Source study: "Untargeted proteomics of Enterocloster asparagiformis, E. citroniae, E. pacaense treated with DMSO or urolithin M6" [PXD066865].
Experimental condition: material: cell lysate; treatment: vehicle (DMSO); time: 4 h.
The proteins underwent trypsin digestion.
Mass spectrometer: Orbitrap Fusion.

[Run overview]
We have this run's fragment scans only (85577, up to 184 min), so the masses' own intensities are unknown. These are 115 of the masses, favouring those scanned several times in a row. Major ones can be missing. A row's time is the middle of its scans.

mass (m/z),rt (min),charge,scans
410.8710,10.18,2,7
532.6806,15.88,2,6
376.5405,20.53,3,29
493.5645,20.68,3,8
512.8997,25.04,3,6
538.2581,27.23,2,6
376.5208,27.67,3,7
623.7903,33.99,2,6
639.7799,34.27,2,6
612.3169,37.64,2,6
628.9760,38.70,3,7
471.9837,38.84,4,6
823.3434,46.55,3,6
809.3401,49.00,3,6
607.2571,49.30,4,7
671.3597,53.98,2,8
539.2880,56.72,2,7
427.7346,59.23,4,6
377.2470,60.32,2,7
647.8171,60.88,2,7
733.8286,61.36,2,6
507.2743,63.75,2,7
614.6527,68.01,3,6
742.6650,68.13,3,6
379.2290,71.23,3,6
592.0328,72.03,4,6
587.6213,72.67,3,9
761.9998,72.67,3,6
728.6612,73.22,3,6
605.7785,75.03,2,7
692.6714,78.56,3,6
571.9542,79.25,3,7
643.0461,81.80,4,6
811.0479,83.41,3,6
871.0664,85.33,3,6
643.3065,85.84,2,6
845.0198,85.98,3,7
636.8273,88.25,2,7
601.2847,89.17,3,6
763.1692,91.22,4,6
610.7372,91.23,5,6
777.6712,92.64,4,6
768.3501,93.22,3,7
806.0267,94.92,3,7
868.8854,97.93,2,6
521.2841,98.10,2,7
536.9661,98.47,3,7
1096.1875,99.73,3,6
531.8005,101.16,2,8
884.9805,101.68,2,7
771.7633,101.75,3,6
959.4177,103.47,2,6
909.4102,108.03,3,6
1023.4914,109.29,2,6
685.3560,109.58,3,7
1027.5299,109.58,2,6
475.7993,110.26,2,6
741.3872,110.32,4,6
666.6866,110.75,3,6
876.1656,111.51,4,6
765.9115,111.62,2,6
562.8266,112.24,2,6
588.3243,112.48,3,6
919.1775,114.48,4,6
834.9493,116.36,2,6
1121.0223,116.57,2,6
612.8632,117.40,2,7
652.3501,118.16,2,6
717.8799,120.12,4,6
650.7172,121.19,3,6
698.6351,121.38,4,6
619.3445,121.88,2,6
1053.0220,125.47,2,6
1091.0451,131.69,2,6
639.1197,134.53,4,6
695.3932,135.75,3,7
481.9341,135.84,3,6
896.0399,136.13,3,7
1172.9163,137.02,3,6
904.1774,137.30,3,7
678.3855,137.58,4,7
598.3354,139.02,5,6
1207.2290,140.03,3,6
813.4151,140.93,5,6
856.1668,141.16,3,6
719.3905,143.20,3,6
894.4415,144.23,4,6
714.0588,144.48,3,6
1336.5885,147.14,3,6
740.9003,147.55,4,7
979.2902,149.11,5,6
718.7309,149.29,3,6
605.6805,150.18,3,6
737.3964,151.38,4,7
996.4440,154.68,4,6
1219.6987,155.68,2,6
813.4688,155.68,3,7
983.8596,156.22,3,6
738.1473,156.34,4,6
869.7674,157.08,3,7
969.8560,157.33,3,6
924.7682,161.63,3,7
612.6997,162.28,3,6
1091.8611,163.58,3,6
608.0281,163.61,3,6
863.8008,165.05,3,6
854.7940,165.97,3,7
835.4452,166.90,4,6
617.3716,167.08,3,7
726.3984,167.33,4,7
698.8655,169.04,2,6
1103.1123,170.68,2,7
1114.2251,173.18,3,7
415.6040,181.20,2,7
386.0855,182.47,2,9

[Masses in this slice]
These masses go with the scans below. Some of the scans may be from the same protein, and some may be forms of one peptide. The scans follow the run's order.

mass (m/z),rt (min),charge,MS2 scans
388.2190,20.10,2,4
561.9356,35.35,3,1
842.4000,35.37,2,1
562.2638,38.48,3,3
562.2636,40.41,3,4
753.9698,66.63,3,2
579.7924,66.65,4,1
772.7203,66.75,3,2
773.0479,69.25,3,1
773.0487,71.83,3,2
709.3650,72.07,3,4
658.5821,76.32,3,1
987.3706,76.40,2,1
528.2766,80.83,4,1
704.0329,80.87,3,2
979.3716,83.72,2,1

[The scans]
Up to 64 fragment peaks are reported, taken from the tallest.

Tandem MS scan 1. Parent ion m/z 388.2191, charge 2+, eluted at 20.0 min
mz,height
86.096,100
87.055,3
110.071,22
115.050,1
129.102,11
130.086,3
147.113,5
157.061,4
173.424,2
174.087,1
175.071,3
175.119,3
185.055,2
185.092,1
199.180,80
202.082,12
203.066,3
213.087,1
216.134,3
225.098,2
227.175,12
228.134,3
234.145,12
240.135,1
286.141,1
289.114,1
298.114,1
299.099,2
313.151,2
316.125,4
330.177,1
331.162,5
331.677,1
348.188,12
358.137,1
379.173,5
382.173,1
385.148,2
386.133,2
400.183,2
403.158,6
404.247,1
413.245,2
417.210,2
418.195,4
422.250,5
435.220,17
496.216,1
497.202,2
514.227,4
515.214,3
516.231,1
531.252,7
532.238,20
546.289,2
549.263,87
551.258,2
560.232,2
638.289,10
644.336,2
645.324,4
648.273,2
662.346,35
Best match: IINSNSK - 99%
Matched peaks:
y1: 147.113
y2: 234.145
y3: 348.188
y4: 435.220
y5: 549.263
y6: 662.346
y6++: 331.677
b2: 227.175
y1-H2O: 129.102
y1-NH3: 130.086
y2-H2O: 216.134
y3-H2O: 330.177
y3-NH3: 331.162
y4-H2O: 417.210
y4-NH3: 418.195
y5-H2O: 531.252
y5-NH3: 532.238
y6-H2O: 644.336
y6-NH3: 645.324
a2: 199.180
internal NS-CO: 174.087
internal NS: 202.082
internal IN: 228.134
internal SNS: 289.114
internal NSN-H2O: 298.114
internal NSN: 316.125
internal NSNS: 403.158
immonium L/I: 86.096
immonium N: 87.055

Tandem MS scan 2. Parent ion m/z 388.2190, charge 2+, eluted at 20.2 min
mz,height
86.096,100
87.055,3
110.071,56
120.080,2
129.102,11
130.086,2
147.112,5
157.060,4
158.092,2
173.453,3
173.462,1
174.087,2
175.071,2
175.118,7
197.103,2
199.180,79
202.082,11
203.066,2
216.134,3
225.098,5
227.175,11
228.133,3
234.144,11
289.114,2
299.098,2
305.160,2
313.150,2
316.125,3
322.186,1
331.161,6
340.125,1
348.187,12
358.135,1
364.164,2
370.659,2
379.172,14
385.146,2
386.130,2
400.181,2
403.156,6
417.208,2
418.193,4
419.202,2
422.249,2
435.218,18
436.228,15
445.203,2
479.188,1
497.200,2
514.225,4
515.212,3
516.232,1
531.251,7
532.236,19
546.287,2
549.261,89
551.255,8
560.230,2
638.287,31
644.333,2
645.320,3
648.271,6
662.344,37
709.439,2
The same precursor as scan 1 and at about the same time. Shared peaks include that scan's b2, y1, y2, y3, y4, y5 and y6.
Best match: IINSNSK - 99%
Matched peaks:
y1: 147.112
y2: 234.144
y3: 348.187
y4: 435.218
y5: 549.261
y6: 662.344
b2: 227.175
y1-H2O: 129.102
y1-NH3: 130.086
y2-H2O: 216.134
y3-NH3: 331.161
y4-H2O: 417.208
y4-NH3: 418.193
y5-H2O: 531.251
y5-NH3: 532.236
y6-H2O: 644.333
y6-NH3: 645.320
a2: 199.180
internal NS-CO: 174.087
internal NS: 202.082
internal IN: 228.133
internal SNS: 289.114
internal NSN: 316.125
internal NSNS: 403.156
immonium L/I: 86.096
immonium N: 87.055

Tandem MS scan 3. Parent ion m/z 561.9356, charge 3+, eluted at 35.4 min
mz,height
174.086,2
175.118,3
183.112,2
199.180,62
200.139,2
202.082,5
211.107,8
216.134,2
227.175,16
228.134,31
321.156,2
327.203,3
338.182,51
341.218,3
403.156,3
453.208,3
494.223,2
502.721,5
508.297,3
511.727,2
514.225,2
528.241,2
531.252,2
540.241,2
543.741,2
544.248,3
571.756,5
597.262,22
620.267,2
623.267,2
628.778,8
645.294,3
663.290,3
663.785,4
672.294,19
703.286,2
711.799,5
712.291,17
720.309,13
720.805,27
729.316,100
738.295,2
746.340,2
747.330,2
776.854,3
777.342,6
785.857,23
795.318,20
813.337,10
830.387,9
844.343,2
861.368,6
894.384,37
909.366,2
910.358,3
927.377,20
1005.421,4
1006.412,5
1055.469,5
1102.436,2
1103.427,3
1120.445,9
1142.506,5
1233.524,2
Against scan 1, this peptide measures about 908.36 Da heavier. Shared peaks include scan 1's b2. Shifted by that mass, divided by the ion's charge: scan 1's y1 to 1055.469 (y9 here), y2 to 1142.506 (y10 here), y6++ to 785.857 (y14++ here).
Best match: IINSNSKNTDGSDYR - 99%
Matched peaks:
y1: 175.118
y2: 338.182
y3: 453.208
y4: 540.241
y5: 597.262
y6: 712.291
y7: 813.337
y8: 927.377
y9: 1055.469
y9++: 528.241
y10: 1142.506
y10++: 571.756
y11++: 628.778
y12++: 672.294
y13++: 729.316
y14++: 785.857
b2: 227.175
b3: 341.218
y2-NH3: 321.156
y7-H2O: 795.318
y8-H2O: 909.366
y8-NH3: 910.358
y11-NH3++: 620.267
y12-H2O++: 663.290
y12-NH3++: 663.785
y13-H2O++: 720.309
y13-NH3++: 720.805
y14-H2O++: 776.854
y14-NH3++: 777.342
b14-H2O++: 746.340
a2: 199.180
internal NS-CO: 174.086
internal NS: 202.082
internal SK: 216.134
internal NSNS: 403.156
Further peaks fit a co-eluting peptide: VQVGDEM(ox)EAK (2+, m/z 561.26): b2 228.134, b3 327.203, y5 623.267, y6 738.295, y8 894.384

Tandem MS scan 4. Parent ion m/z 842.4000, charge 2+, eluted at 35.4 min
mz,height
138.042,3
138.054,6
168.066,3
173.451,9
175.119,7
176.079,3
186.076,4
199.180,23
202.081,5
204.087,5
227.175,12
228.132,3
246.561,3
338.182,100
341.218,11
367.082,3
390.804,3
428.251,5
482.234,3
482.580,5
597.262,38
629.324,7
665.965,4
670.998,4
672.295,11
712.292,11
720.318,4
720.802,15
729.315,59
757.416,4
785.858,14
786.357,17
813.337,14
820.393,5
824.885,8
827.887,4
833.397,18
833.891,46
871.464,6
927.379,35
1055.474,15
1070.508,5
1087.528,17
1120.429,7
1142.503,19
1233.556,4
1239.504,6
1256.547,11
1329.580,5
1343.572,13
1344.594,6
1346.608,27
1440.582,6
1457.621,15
The same neutral mass as scan 3, at another charge and at about the same time. Shared peaks include that scan's y6, y7, y8, y9, y10, y12++, y13++ and y14++.
Best match: IINSNSKNTDGSDYR - 99%
Matched peaks:
y1: 175.119
y2: 338.182
y5: 597.262
y6: 712.292
y7: 813.337
y8: 927.379
y9: 1055.474
y10: 1142.503
y11: 1256.547
y12: 1343.572
y12++: 672.295
y13: 1457.621
y13++: 729.315
y14++: 785.858
b2: 227.175
b3: 341.218
b4: 428.251
b6: 629.324
b7: 757.416
b8: 871.464
b10: 1087.528
b13: 1346.608
y13-NH3++: 720.802
b10-NH3: 1070.508
b13-NH3: 1329.580
a2: 199.180
prec-H2O++: 833.397
prec-NH3++: 833.891
internal NS: 202.081
internal IN: 228.132
y14++ isotope: 786.357

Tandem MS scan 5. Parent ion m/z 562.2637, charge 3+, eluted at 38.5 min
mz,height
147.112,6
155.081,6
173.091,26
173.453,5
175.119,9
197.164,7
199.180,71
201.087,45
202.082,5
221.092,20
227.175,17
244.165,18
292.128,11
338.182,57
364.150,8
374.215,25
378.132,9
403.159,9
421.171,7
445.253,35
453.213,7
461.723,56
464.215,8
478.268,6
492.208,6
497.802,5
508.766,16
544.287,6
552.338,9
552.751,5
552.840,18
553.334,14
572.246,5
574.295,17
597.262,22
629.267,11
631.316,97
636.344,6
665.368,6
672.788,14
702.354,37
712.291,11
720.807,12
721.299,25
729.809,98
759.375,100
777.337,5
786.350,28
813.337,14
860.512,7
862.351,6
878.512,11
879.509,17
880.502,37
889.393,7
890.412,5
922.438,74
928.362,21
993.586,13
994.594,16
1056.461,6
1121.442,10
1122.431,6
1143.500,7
Compared with scan 4, the neutral mass is about 0.98 Da heavier. The peaks in common include scan 4's b2, y1, y2, y5, y6 and y7. Shifted by that mass, divided by the ion's charge: scan 4's y8 to 928.362, y9 to 1056.461, y10 to 1143.500, y12++ to 672.788, y13++ to 729.809.
Best match: IINSNSKN(deam)TDGSDYR - 99%
Matched peaks:
y1: 175.119
y2: 338.182
y3: 453.213
y5: 597.262
y6: 712.291
y7: 813.337
y8: 928.362
y9: 1056.461
y10: 1143.500
y10++: 572.246
y11++: 629.267
y12++: 672.788
y13++: 729.809
y14++: 786.350
b2: 227.175
y13-H2O++: 720.807
y13-NH3++: 721.299
y14-H2O++: 777.337
a2: 199.180
internal NSNS: 403.159

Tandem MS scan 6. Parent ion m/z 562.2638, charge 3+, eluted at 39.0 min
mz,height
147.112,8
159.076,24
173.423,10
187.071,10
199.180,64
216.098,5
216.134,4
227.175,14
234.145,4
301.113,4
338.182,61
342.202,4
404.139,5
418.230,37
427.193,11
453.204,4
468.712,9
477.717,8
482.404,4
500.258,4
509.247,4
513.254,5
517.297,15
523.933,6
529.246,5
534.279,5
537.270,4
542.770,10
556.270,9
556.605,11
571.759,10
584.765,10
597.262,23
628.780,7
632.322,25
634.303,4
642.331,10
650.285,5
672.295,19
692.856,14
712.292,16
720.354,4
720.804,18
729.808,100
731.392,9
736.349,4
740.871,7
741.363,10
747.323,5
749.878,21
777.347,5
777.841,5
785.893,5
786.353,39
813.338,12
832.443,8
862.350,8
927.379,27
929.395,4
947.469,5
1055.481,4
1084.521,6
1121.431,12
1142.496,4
The same precursor as scan 5 and at about the same time. A modification may sit on another residue here, which would move the fragments between the two sites. Shared peaks include that scan's b2, y2, y3, y5, y6, y7, y13++ and y14++.
Best match: IIN(deam)SNSKNTDGSDYR - 99%
Matched peaks:
y2: 338.182
y3: 453.204
y5: 597.262
y6: 712.292
y7: 813.338
y8: 927.379
y9: 1055.481
y10: 1142.496
y10++: 571.759
y11++: 628.780
y12++: 672.295
y13++: 729.808
y14++: 786.353
b2: 227.175
b3: 342.202
y13-H2O++: 720.804
y14-H2O++: 777.347
y14-NH3++: 777.841
b14-NH3++: 747.323
a2: 199.180
internal NT: 216.098
internal SK: 216.134
internal N(deam)SNS: 404.139

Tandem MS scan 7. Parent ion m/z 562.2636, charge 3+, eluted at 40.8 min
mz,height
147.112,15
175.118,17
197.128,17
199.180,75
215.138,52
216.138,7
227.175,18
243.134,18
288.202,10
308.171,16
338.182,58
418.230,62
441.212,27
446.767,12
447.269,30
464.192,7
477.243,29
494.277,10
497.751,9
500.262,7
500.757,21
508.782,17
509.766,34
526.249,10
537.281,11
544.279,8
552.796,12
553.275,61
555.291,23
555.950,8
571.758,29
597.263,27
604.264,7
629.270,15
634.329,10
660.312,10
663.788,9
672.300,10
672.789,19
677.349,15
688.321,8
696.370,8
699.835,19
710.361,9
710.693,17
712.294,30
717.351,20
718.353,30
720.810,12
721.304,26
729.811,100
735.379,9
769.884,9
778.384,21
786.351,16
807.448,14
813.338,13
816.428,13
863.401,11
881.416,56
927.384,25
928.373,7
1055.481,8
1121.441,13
Same precursor as scan 5, but 2 min later. A modification may sit on another residue here, which would move the fragments between the two sites. The peaks in common include scan 5's y2, y5, y6, y7, y11++, y12++, y13++ and y14++.
Best match: IINSN(deam)SKNTDGSDYR - 95%
Matched peaks:
y1: 175.118
y2: 338.182
y5: 597.263
y6: 712.294
y7: 813.338
y8: 927.384
y8++: 464.192
y9: 1055.481
y10++: 571.758
y11++: 629.270
y12++: 672.789
y13++: 729.811
y14++: 786.351
b2: 227.175
y12-H2O++: 663.788
y13-H2O++: 720.810
y13-NH3++: 721.304
b5-NH3: 526.249
a2: 199.180

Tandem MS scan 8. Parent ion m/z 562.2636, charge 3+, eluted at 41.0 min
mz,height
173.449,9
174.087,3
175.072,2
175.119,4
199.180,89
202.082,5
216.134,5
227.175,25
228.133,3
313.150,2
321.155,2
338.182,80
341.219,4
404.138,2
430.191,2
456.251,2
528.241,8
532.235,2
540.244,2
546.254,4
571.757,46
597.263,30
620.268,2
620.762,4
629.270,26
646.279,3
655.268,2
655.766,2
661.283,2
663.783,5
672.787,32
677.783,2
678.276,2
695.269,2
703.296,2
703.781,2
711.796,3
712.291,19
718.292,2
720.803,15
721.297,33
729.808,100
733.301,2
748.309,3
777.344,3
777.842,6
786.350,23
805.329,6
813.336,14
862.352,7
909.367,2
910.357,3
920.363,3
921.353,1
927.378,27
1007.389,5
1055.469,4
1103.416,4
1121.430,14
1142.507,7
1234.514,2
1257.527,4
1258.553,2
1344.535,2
Same precursor as scan 7 and at about the same time. Shared peaks include scan 7's y7, y8, y9, y10++, y11++, y12++, y13++ and y14++.
Best match: IINSN(deam)SKNTDGSDYR - 99%
Matched peaks:
y1: 175.119
y2: 338.182
y4: 540.244
y5: 597.263
y6: 712.291
y7: 813.336
y8: 927.378
y9: 1055.469
y9++: 528.241
y10: 1142.507
y10++: 571.757
y11: 1257.527
y11++: 629.270
y12++: 672.787
y13++: 729.808
y14++: 786.350
b2: 227.175
b3: 341.219
y2-NH3: 321.155
y6-NH3: 695.269
y8-H2O: 909.367
y8-NH3: 910.357
y11-H2O++: 620.268
y11-NH3++: 620.762
y12-H2O++: 663.783
y13-H2O++: 720.803
y13-NH3++: 721.297
y14-H2O++: 777.344
y14-NH3++: 777.842
a2: 199.180
internal NS-CO: 174.087
internal NS: 202.082
internal SK: 216.134
internal IN: 228.133
internal NSN(deam)S: 404.138
internal INSN(deam): 430.191

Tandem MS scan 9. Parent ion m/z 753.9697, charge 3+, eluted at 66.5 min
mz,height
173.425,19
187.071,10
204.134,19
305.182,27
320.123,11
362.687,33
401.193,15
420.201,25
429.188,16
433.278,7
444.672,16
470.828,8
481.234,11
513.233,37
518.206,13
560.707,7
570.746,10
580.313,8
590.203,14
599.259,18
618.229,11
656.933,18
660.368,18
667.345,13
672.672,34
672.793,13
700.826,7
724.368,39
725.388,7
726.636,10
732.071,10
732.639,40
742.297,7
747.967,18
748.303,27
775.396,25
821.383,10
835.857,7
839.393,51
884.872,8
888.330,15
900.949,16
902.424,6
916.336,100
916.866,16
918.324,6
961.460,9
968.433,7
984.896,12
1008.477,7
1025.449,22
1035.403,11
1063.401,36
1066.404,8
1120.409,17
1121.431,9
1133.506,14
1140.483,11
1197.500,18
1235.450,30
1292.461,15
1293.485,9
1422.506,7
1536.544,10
Best match: AGYHC[+58.0055]YYFGDGEDGSM[+15.9949]KTGK - 90%
Matched peaks:
y2: 204.134
y3: 305.182
y4: 433.278
y5: 580.313
y6: 667.345
y7: 724.368
y7++: 362.687
y8: 839.393
y8++: 420.201
y9: 968.433
y10: 1025.449
y10++: 513.233
y11: 1140.483
y11++: 570.746
y12: 1197.500
y12++: 599.259
y13++: 672.793
y15++: 835.857
y17++: 984.896
y17+++: 656.933
b4: 429.188
b5: 590.203
b7: 916.336
b8: 1063.401
b9: 1120.409
b9++: 560.707
b10: 1235.450
b10++: 618.229
b11: 1292.461
b13: 1536.544
y7-CH4SO: 660.368
y8-CH4SO: 775.396
y8-H2O: 821.383
y10-CH4SO: 961.460
y10-CH4SO++: 481.234
y12-CH4SO: 1133.506
a4: 401.193
a7: 888.330
a8: 1035.403
prec-CH4SO+++: 732.639
prec-H2O+++: 747.967
prec-NH3+++: 748.303
internal GE: 187.071
internal FGD: 320.123

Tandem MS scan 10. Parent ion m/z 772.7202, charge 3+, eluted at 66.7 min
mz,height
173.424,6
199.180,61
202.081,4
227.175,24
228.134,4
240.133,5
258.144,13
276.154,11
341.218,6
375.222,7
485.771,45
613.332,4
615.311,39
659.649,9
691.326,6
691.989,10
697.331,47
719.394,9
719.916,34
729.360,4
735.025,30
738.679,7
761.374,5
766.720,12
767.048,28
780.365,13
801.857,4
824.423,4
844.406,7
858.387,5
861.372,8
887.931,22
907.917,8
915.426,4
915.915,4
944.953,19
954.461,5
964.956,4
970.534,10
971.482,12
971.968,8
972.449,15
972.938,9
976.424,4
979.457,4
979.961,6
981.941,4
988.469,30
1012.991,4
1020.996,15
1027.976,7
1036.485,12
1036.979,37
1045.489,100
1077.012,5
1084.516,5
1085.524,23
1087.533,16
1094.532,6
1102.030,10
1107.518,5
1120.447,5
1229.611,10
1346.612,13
Against scan 4, the neutral mass is about 632.35 Da heavier. Shared peaks include that scan's b2, b3, b10 and b13. Moved by the same mass, divided by the ion's charge: scan 4's y2 to 970.534 (y7 here), y5 to 1229.611 (y10 here), y12++ to 988.469 (y17++ here), y13++ to 1045.489 (y18++ here), y14++ to 1102.030 (y19++ here).
Best match: IINSNSKNTDGSDYRYLVEK - 99%
Matched peaks:
y2: 276.154
y3: 375.222
y7: 970.534
y7++: 485.771
y10: 1229.611
y10++: 615.311
y13++: 780.365
y15++: 887.931
y16++: 944.953
y17++: 988.469
y18++: 1045.489
y18+++: 697.331
y19++: 1102.030
y19+++: 735.025
b2: 227.175
b3: 341.218
b10: 1087.533
b13: 1346.612
b18++: 1020.996
b19++: 1085.524
y2-H2O: 258.144
y17-H2O++: 979.457
y17-NH3++: 979.961
y18-H2O++: 1036.485
y18-NH3++: 1036.979
b19-NH3++: 1077.012
a2: 199.180
prec-H2O+++: 766.720
prec-NH3+++: 767.048
internal NS: 202.081
internal IN: 228.134

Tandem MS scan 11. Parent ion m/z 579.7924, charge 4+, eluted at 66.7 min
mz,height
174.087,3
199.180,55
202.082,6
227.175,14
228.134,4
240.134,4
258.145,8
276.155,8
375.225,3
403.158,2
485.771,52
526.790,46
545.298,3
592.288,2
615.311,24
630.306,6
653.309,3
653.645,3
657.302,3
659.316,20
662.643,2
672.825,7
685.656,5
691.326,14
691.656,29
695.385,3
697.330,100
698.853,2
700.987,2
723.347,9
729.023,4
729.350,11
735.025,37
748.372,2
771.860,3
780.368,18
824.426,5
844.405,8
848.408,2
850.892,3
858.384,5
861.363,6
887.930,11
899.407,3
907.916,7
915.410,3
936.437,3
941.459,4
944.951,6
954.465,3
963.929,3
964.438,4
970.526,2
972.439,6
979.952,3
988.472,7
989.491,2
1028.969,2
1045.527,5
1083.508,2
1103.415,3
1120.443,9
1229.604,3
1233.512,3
The same neutral mass as scan 10, at another charge and at about the same time. The peaks in common include that scan's y10, y10++, y13++, y15++, y16++, y17++, y18+++ and y19+++.
Best match: IINSNSKNTDGSDYRYLVEK - 99%
Matched peaks:
y2: 276.155
y3: 375.225
y7: 970.526
y7++: 485.771
y10: 1229.604
y10++: 615.311
y11++: 672.825
y12++: 723.347
y13++: 780.368
y15++: 887.930
y15+++: 592.288
y16++: 944.951
y16+++: 630.306
y17++: 988.472
y17+++: 659.316
y18+++: 697.330
y19+++: 735.025
b2: 227.175
y2-H2O: 258.145
y13-NH3++: 771.860
y16-NH3++: 936.437
y17-NH3++: 979.952
a2: 199.180
internal NS-CO: 174.087
internal NS: 202.082
internal IN: 228.134
internal NSNS: 403.158

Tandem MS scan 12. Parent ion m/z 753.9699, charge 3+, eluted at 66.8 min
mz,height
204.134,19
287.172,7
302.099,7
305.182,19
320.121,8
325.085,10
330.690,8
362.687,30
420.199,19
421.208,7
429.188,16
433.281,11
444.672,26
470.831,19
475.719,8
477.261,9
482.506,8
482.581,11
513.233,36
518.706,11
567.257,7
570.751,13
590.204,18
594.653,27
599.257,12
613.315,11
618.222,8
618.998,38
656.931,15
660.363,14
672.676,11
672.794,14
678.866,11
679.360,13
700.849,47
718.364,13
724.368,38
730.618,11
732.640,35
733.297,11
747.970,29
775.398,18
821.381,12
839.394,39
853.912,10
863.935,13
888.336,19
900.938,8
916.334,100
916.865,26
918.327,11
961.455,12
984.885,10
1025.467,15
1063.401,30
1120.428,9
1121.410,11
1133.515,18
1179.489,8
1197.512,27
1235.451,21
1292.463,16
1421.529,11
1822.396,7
The same precursor as scan 9 and at about the same time. Recurring here: that scan's y10, y10++, y11++, y12, y12++, y13++, y17++ and y17+++.
Best match: AGYHC[+58.0055]YYFGDGEDGSM[+15.9949]KTGK - 90%
Matched peaks:
y2: 204.134
y3: 305.182
y4: 433.281
y7: 724.368
y7++: 362.687
y8: 839.394
y8++: 420.199
y10: 1025.467
y10++: 513.233
y11++: 570.751
y12: 1197.512
y12++: 599.257
y13++: 672.794
y17++: 984.885
y17+++: 656.931
b4: 429.188
b5: 590.204
b7: 916.334
b8: 1063.401
b9: 1120.428
b10: 1235.451
b10++: 618.222
b11: 1292.463
b12: 1421.529
y3-H2O: 287.172
y7-CH4SO++: 330.690
y8-CH4SO: 775.398
y8-H2O: 821.381
y9-H2O++: 475.719
y10-CH4SO: 961.455
y12-CH4SO: 1133.515
y12-H2O: 1179.489
y12-CH4SO++: 567.257
a7: 888.336
prec-CH4SO+++: 732.640
prec-H2O+++: 747.970
internal DGE: 302.099
internal C[+58.0055]Y: 325.085

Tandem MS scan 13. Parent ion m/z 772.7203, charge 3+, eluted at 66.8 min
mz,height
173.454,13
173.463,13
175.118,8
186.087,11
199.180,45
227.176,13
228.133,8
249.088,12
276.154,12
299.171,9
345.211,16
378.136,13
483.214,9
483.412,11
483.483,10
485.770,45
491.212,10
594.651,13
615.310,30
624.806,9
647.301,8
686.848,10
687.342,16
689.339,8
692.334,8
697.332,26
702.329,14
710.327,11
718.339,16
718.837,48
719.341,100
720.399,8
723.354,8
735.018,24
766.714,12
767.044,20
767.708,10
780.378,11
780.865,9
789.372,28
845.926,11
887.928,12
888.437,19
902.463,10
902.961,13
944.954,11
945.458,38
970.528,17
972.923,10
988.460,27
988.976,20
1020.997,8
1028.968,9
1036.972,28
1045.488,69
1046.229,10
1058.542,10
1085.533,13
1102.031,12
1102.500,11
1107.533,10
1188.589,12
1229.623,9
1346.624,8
The same precursor as scan 10 and at about the same time. Shared peaks include scan 10's y13++, y15++, y16++, y17++, y18++, y18+++, y19++ and y19+++.
Best match: IINSNSKNTDGSDYRYLVEK - 99%
Matched peaks:
y2: 276.154
y7: 970.528
y7++: 485.770
y10: 1229.623
y10++: 615.310
y12++: 723.354
y13++: 780.378
y15++: 887.928
y16++: 944.954
y17++: 988.460
y18++: 1045.488
y18+++: 697.332
y19++: 1102.031
y19+++: 735.018
b2: 227.176
b13: 1346.624
b18++: 1020.997
b19++: 1085.533
y18-NH3++: 1036.972
a2: 199.180
prec-H2O+++: 766.714
prec-NH3+++: 767.044
y15++ isotope: 888.437

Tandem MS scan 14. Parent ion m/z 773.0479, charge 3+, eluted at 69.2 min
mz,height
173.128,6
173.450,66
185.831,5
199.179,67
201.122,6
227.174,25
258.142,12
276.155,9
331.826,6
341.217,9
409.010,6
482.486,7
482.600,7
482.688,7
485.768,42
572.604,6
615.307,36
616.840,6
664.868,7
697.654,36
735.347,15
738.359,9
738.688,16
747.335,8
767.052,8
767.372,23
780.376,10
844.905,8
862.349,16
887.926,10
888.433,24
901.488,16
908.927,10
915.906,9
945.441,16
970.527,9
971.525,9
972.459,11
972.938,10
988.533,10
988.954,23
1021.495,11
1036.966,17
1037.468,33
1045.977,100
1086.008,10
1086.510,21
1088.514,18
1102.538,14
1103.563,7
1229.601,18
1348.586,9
Relative to scan 11, this peptide measures about 0.98 Da heavier. Shared peaks include that scan's b2, y2, y7, y7++, y10 and y10++. Moved by the same mass, divided by the ion's charge: that scan's y16++ to 945.441, y17++ to 988.954, y18+++ to 697.654, y19+++ to 735.347.
Best match: IINSNSKN(deam)TDGSDYRYLVEK - 70%; IINSN(deam)SKNTDGSDYRYLVEK - 25%
Too few site-determining ions to place the modification firmly.
Matched peaks (top candidate):
y2: 276.155
y7: 970.527
y7++: 485.768
y10: 1229.601
y10++: 615.307
y14++: 844.905
y16++: 945.441
y17++: 988.954
y18++: 1045.977
y18+++: 697.654
y19+++: 735.347
b2: 227.174
b3: 341.217
b10: 1088.514
b18++: 1021.495
b19++: 1086.008
y2-H2O: 258.142
y18-H2O++: 1036.966
y18-NH3++: 1037.468
a2: 199.179
prec-NH3+++: 767.372
y7 isotope: 971.525
b19++ isotope: 1086.510

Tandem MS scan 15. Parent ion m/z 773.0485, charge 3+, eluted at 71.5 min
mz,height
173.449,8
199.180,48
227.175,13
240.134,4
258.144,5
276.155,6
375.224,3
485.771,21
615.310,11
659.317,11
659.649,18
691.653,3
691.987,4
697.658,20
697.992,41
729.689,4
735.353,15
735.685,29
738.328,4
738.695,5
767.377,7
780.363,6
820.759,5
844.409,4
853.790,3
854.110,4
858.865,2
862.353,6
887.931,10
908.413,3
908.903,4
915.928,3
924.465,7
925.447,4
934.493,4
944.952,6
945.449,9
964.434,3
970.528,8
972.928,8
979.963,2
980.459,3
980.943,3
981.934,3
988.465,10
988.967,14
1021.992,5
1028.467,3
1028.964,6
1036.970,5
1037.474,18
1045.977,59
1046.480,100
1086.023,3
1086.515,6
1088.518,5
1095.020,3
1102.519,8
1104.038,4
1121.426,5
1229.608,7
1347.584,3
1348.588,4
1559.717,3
Relative to scan 11, this peptide measures about 0.98 Da heavier. Shared peaks include that scan's y7++, y10, y10++, y13++, y15++, y16++, y17++ and y17+++. Moved by the same mass, divided by the ion's charge: that scan's y18+++ to 697.658, y19+++ to 735.353.
Best match: IIN(deam)SNSKNTDGSDYRYLVEK - 60%; IINSN(deam)SKNTDGSDYRYLVEK - 40%
Too few site-determining ions to place the modification firmly.
Matched peaks (top candidate):
y2: 276.155
y3: 375.224
y7: 970.528
y7++: 485.771
y10: 1229.608
y10++: 615.310
y13: 1559.717
y13++: 780.363
y14++: 844.409
y15++: 887.931
y16++: 944.952
y17++: 988.465
y17+++: 659.317
y18++: 1045.977
y18+++: 697.658
y19++: 1102.519
y19+++: 735.353
b2: 227.175
b10: 1088.518
b13: 1347.584
b19++: 1086.023
y2-H2O: 258.144
y17-NH3++: 979.963
y18-H2O++: 1036.970
y18-NH3++: 1037.474
a2: 199.180
prec-NH3+++: 767.377
y17+++ isotope: 659.649
y18+++ isotope: 697.992
y19+++ isotope: 735.685
y16++ isotope: 945.449
y17-NH3++ isotope: 980.459
y17++ isotope: 988.967
y18++ isotope: 1046.480
b19++ isotope: 1086.515
b13 isotope: 1348.588

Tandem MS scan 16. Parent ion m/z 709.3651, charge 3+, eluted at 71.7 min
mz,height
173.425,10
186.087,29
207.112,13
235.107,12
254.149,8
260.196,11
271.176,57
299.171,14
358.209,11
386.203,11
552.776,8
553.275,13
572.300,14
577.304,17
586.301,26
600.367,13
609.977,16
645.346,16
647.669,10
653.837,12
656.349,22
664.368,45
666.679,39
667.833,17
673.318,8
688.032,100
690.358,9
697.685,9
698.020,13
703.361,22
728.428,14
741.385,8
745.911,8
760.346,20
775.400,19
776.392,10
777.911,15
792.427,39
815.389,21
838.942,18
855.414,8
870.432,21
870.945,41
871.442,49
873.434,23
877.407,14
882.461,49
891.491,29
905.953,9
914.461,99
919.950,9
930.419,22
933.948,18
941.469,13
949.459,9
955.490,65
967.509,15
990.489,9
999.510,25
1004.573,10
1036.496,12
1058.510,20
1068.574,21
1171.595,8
Best match: GAGLSGEKDDKLYQSGM(ox)LLK - 99%
Matched peaks:
y2: 260.196
y6: 664.368
y7: 792.427
y8: 955.490
y9: 1068.574
y11++: 656.349
y13++: 777.911
y15++: 870.945
y16++: 914.461
y17+++: 647.669
y18++: 999.510
y18+++: 666.679
y19+++: 690.358
b3: 186.087
b4: 299.171
b5: 386.203
b9: 815.389
b10: 930.419
b11: 1058.510
b12: 1171.595
b12++: 586.301
b13++: 667.833
b17++: 877.407
b18++: 933.948
b19++: 990.489
y6-CH4SO: 600.367
y7-CH4SO: 728.428
y7-NH3: 775.400
y8-CH4SO: 891.491
y9-CH4SO: 1004.573
y13-CH4SO++: 745.911
y15-CH4SO++: 838.942
y16-CH4SO++: 882.461
y16-NH3++: 905.953
y18-CH4SO++: 967.509
a4: 271.176
a5: 358.209
prec-CH4SO+++: 688.032
prec-H2O+++: 703.361
y15++ isotope: 871.442

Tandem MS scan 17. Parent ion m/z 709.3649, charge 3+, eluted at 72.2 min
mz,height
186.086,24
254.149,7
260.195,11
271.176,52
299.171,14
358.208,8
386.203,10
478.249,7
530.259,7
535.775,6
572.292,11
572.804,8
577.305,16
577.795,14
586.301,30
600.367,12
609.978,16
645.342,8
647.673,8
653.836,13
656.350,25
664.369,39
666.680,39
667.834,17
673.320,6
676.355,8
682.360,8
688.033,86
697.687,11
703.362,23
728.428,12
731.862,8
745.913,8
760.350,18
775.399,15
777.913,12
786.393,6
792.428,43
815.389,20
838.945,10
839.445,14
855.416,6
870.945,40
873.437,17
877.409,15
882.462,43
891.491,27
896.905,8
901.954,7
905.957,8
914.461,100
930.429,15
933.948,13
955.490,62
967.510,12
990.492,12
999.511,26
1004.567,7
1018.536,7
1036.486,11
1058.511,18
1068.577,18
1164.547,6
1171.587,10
Same precursor as scan 16 and at about the same time. The peaks in common include that scan's y9, y11++, y13++, y15++, y16++, y17+++, y18++ and y18+++.
Best match: GAGLSGEKDDKLYQSGM(ox)LLK - 99%
Matched peaks:
y2: 260.195
y6: 664.369
y7: 792.428
y8: 955.490
y8++: 478.249
y9: 1068.577
y11++: 656.350
y13++: 777.913
y15++: 870.945
y16++: 914.461
y17+++: 647.673
y18++: 999.511
y18+++: 666.680
b3: 186.086
b4: 299.171
b5: 386.203
b9: 815.389
b11: 1058.511
b12: 1171.587
b12++: 586.301
b13++: 667.834
b14++: 731.862
b17++: 877.409
b18++: 933.948
b19++: 990.492
y6-CH4SO: 600.367
y7-CH4SO: 728.428
y7-NH3: 775.399
y8-CH4SO: 891.491
y13-CH4SO++: 745.913
y15-CH4SO++: 838.945
y16-CH4SO++: 882.462
y18-CH4SO++: 967.510
a4: 271.176
a5: 358.208
prec-CH4SO+++: 688.033
prec-H2O+++: 703.362
y15-CH4SO++ isotope: 839.445

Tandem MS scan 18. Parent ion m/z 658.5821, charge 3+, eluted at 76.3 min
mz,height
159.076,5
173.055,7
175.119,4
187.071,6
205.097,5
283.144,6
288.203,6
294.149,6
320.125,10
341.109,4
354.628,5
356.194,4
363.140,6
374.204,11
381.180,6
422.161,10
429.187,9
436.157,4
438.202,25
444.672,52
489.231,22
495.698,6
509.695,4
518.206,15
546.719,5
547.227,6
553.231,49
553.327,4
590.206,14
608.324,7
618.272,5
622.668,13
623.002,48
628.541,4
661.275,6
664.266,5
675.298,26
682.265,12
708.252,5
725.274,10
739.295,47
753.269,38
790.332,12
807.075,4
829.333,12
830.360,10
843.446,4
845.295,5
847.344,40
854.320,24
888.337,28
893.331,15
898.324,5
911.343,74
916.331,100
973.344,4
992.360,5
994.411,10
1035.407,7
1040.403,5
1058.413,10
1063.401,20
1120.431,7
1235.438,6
Relative to scan 9, the neutral mass is about 286.16 Da lighter. Recurring here: that scan's b4, b5, b7, b8, b9 and b10. Shifted by that mass: scan 9's y5 to 294.149 (y2 here), y6 to 381.180 (y3 here), y7 to 438.202 (y4 here), y8 to 553.231 (y5 here), y10 to 739.295 (y7 here).
Best match: AGYHC[+58.0055]YYFGDGEDGSM[+15.9949]K - 90%
Matched peaks:
y2: 294.149
y3: 381.180
y4: 438.202
y5: 553.231
y7: 739.295
y8: 854.320
y9: 911.343
y10: 1058.413
b4: 429.187
b5: 590.206
b6: 753.269
b7: 916.331
b8: 1063.401
b9: 1120.431
b10: 1235.438
y4-CH4SO: 374.204
y5-CH4SO: 489.231
y6-CH4SO: 618.272
y6-H2O: 664.266
y7-CH4SO: 675.298
y9-CH4SO: 847.344
y9-H2O: 893.331
y10-CH4SO: 994.411
y10-H2O: 1040.403
b7-H2O: 898.324
a6: 725.274
a7: 888.337
a8: 1035.407
internal GE-CO: 159.076
internal GD: 173.055
internal GE: 187.071
internal FG: 205.097
internal FGD: 320.125

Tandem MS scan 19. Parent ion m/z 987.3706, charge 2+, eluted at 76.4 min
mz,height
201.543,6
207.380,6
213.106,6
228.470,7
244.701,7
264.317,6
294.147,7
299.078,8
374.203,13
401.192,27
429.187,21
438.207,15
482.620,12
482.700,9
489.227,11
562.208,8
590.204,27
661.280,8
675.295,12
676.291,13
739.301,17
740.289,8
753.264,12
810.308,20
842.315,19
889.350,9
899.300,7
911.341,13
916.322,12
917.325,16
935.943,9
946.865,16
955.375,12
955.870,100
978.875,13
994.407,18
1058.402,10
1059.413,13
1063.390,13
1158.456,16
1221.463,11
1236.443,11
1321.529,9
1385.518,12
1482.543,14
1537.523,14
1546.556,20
Same neutral mass as scan 18, in a different charge state and at about the same time. Recurring here: scan 18's b6, b7, b8, y2, y4, y7, y9 and y10.
Best match: AGYHC[+58.0055]YYFGDGEDGSM[+15.9949]K - 90%
Matched peaks:
y2: 294.147
y4: 438.207
y7: 739.301
y9: 911.341
y10: 1058.402
y11: 1221.463
b4: 429.187
b5: 590.204
b6: 753.264
b7: 916.322
b8: 1063.390
y4-CH4SO: 374.203
y5-CH4SO: 489.227
y7-CH4SO: 675.295
y10-CH4SO: 994.407
a4: 401.192
a5: 562.208
prec-NH3++: 978.875
y10 isotope: 1059.413

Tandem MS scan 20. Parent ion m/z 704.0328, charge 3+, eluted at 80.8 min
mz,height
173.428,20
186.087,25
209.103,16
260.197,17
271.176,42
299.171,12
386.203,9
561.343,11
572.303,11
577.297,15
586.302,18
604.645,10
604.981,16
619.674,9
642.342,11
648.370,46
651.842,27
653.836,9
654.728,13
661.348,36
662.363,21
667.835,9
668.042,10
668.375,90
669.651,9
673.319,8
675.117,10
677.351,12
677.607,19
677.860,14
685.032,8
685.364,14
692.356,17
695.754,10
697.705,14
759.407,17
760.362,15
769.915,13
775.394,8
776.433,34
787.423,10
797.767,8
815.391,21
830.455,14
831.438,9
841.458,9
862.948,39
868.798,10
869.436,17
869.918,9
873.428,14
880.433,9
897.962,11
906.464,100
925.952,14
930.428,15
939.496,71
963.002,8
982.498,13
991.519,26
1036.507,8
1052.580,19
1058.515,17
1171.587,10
Relative to scan 17, this peptide measures about 16.00 Da lighter. The peaks in common include scan 17's b4, b5, b9, b11, b12, b12++, b13++ and y2. Shifted by that mass, divided by the ion's charge: scan 17's b18++ to 925.952, b19++ to 982.498, y6 to 648.370, y7 to 776.433, y8 to 939.496.
Best match: GAGLSGEKDDKLYQSGMLLK - 99%
Matched peaks:
y2: 260.197
y5: 561.343
y6: 648.370
y7: 776.433
y8: 939.496
y9: 1052.580
y13++: 769.915
y15++: 862.948
y16++: 906.464
y17++: 963.002
y17+++: 642.342
y18++: 991.519
y18+++: 661.348
b3: 186.087
b4: 299.171
b5: 386.203
b9: 815.391
b11: 1058.515
b12: 1171.587
b12++: 586.302
b13++: 667.835
b18++: 925.952
b19++: 982.498
y7-NH3: 759.407
b12-H2O++: 577.297
a4: 271.176

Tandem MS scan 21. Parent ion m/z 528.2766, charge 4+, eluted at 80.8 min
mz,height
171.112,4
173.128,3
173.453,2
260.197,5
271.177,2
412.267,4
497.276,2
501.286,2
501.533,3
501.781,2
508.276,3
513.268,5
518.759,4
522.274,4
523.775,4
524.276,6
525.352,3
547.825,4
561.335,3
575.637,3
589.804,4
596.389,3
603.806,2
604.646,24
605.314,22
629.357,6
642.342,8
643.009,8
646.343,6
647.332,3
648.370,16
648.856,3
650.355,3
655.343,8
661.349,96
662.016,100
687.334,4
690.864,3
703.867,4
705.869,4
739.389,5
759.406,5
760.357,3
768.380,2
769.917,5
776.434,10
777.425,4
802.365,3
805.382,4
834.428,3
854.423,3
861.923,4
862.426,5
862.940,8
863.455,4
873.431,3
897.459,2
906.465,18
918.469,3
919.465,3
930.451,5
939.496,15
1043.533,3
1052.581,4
Same neutral mass as scan 20, in a different charge state and at about the same time. Recurring here: scan 20's y7, y8, y9, y13++, y15++, y16++, y17+++ and y18+++.
Best match: GAGLSGEKDDKLYQSGMLLK - 98%
Matched peaks:
y2: 260.197
y5: 561.335
y6: 648.370
y7: 776.434
y8: 939.496
y9: 1052.581
y12++: 705.869
y13++: 769.917
y14++: 834.428
y15++: 862.940
y15+++: 575.637
y16++: 906.465
y16+++: 604.646
y17+++: 642.342
y18+++: 661.349
y7-NH3: 759.406
y16-H2O++: 897.459
prec-H2O++++: 523.775
internal GL: 171.112

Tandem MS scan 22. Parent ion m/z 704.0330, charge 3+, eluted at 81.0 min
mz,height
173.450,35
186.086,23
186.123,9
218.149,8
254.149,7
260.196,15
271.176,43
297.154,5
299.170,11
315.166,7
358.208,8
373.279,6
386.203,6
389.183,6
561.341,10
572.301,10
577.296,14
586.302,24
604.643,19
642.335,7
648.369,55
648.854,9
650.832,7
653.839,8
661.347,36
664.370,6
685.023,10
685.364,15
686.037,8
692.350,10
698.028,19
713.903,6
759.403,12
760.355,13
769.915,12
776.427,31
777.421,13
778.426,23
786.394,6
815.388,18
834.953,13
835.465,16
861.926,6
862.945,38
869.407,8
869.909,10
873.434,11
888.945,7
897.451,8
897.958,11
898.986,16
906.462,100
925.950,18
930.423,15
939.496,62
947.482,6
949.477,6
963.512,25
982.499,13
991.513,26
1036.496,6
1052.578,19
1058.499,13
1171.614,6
Same neutral mass as scan 21, at another charge and at about the same time. Shared peaks include scan 21's y7, y8, y9, y13++, y15++, y16++, y17+++ and y18+++.
Best match: GAGLSGEKDDKLYQSGMLLK - 99%
Matched peaks:
y2: 260.196
y3: 373.279
y5: 561.341
y6: 648.369
y7: 776.427
y8: 939.496
y9: 1052.578
y13++: 769.915
y15++: 862.945
y16++: 906.462
y17+++: 642.335
y18++: 991.513
y18+++: 661.347
y19+++: 685.023
b3: 186.086
b4: 299.170
b5: 386.203
b9: 815.388
b10: 930.423
b11: 1058.499
b12++: 586.302
b17++: 869.407
b18++: 925.950
b19++: 982.499
y7-NH3: 759.403
y16-H2O++: 897.451
y16-NH3++: 897.958
b12-H2O++: 577.296
a4: 271.176
a5: 358.208
prec-H2O+++: 698.028
internal GEK-H2O: 297.154
internal GEK: 315.166
internal SGML: 389.183
b17++ isotope: 869.909

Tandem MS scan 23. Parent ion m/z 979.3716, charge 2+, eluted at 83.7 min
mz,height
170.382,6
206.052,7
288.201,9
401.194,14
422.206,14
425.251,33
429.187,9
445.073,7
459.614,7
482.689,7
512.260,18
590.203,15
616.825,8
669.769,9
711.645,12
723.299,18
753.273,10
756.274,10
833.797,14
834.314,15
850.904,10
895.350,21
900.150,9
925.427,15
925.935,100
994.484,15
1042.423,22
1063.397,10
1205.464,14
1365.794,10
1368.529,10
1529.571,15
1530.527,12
Against scan 18, the neutral mass is about 16.00 Da lighter. Shared peaks include scan 18's b4, b5, b6 and b8. Moved by the same mass: scan 18's y4 to 422.206, y7 to 723.299, y9 to 895.350, y10 to 1042.423.
Best match: AGYHC[+58.0055]YYFGDGEDGSMK - 90%
Matched peaks:
y4: 422.206
y7: 723.299
y9: 895.350
y10: 1042.423
y11: 1205.464
y12: 1368.529
y13: 1529.571
y14++: 833.797
b4: 429.187
b5: 590.203
b6: 753.273
b8: 1063.397
y13-H2O++: 756.274
a4: 401.194

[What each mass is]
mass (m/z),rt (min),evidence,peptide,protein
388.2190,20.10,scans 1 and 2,IINSNSK,Argininosuccinate lyase (A0AA41FMU1)
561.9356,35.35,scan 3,IINSNSKNTDGSDYR,Argininosuccinate lyase (A0AA41FMU1)
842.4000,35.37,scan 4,IINSNSKNTDGSDYR,Argininosuccinate lyase (A0AA41FMU1)
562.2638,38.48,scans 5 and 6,IIN(deam)SNSKNTDGSDYR,Argininosuccinate lyase (A0AA41FMU1)
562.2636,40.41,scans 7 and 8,IINSN(deam)SKNTDGSDYR,Argininosuccinate lyase (A0AA41FMU1)
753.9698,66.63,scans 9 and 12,AGYHC[+58.0055]YYFGDGEDGSM[+15.9949]KTGK,Argininosuccinate lyase (A0AA41FMU1)
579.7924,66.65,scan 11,IINSNSKNTDGSDYRYLVEK,Argininosuccinate lyase (A0AA41FMU1)
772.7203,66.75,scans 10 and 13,IINSNSKNTDGSDYRYLVEK,Argininosuccinate lyase (A0AA41FMU1)
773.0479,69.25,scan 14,IINSNSKN(deam)TDGSDYRYLVEK (site uncertain),Argininosuccinate lyase (A0AA41FMU1)
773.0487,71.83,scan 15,IIN(deam)SNSKNTDGSDYRYLVEK (site uncertain),Argininosuccinate lyase (A0AA41FMU1)
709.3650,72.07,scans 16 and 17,GAGLSGEKDDKLYQSGM(ox)LLK,Argininosuccinate lyase (A0AA41FMU1)
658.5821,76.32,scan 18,AGYHC[+58.0055]YYFGDGEDGSM[+15.9949]K,Argininosuccinate lyase (A0AA41FMU1)
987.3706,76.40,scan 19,AGYHC[+58.0055]YYFGDGEDGSM[+15.9949]K,Argininosuccinate lyase (A0AA41FMU1)
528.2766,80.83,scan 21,GAGLSGEKDDKLYQSGMLLK,Argininosuccinate lyase (A0AA41FMU1)
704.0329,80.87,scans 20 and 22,GAGLSGEKDDKLYQSGMLLK,Argininosuccinate lyase (A0AA41FMU1)
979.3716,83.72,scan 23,AGYHC[+58.0055]YYFGDGEDGSMK,Argininosuccinate lyase (A0AA41FMU1)

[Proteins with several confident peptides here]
- Scans 1, 2, 3, 4, 5, 6, 7, 8, 9, 10, 11, 12, 13, 14, 15, 16, 17, 18, 19, 20, 21, 22 and 23: 6 peptides of Argininosuccinate lyase (GPL26_29645, A0AA41FMU1, Enterocloster citroniae). These scans cover residues 361-380, 402-421 and 513-532 of its 543 residues.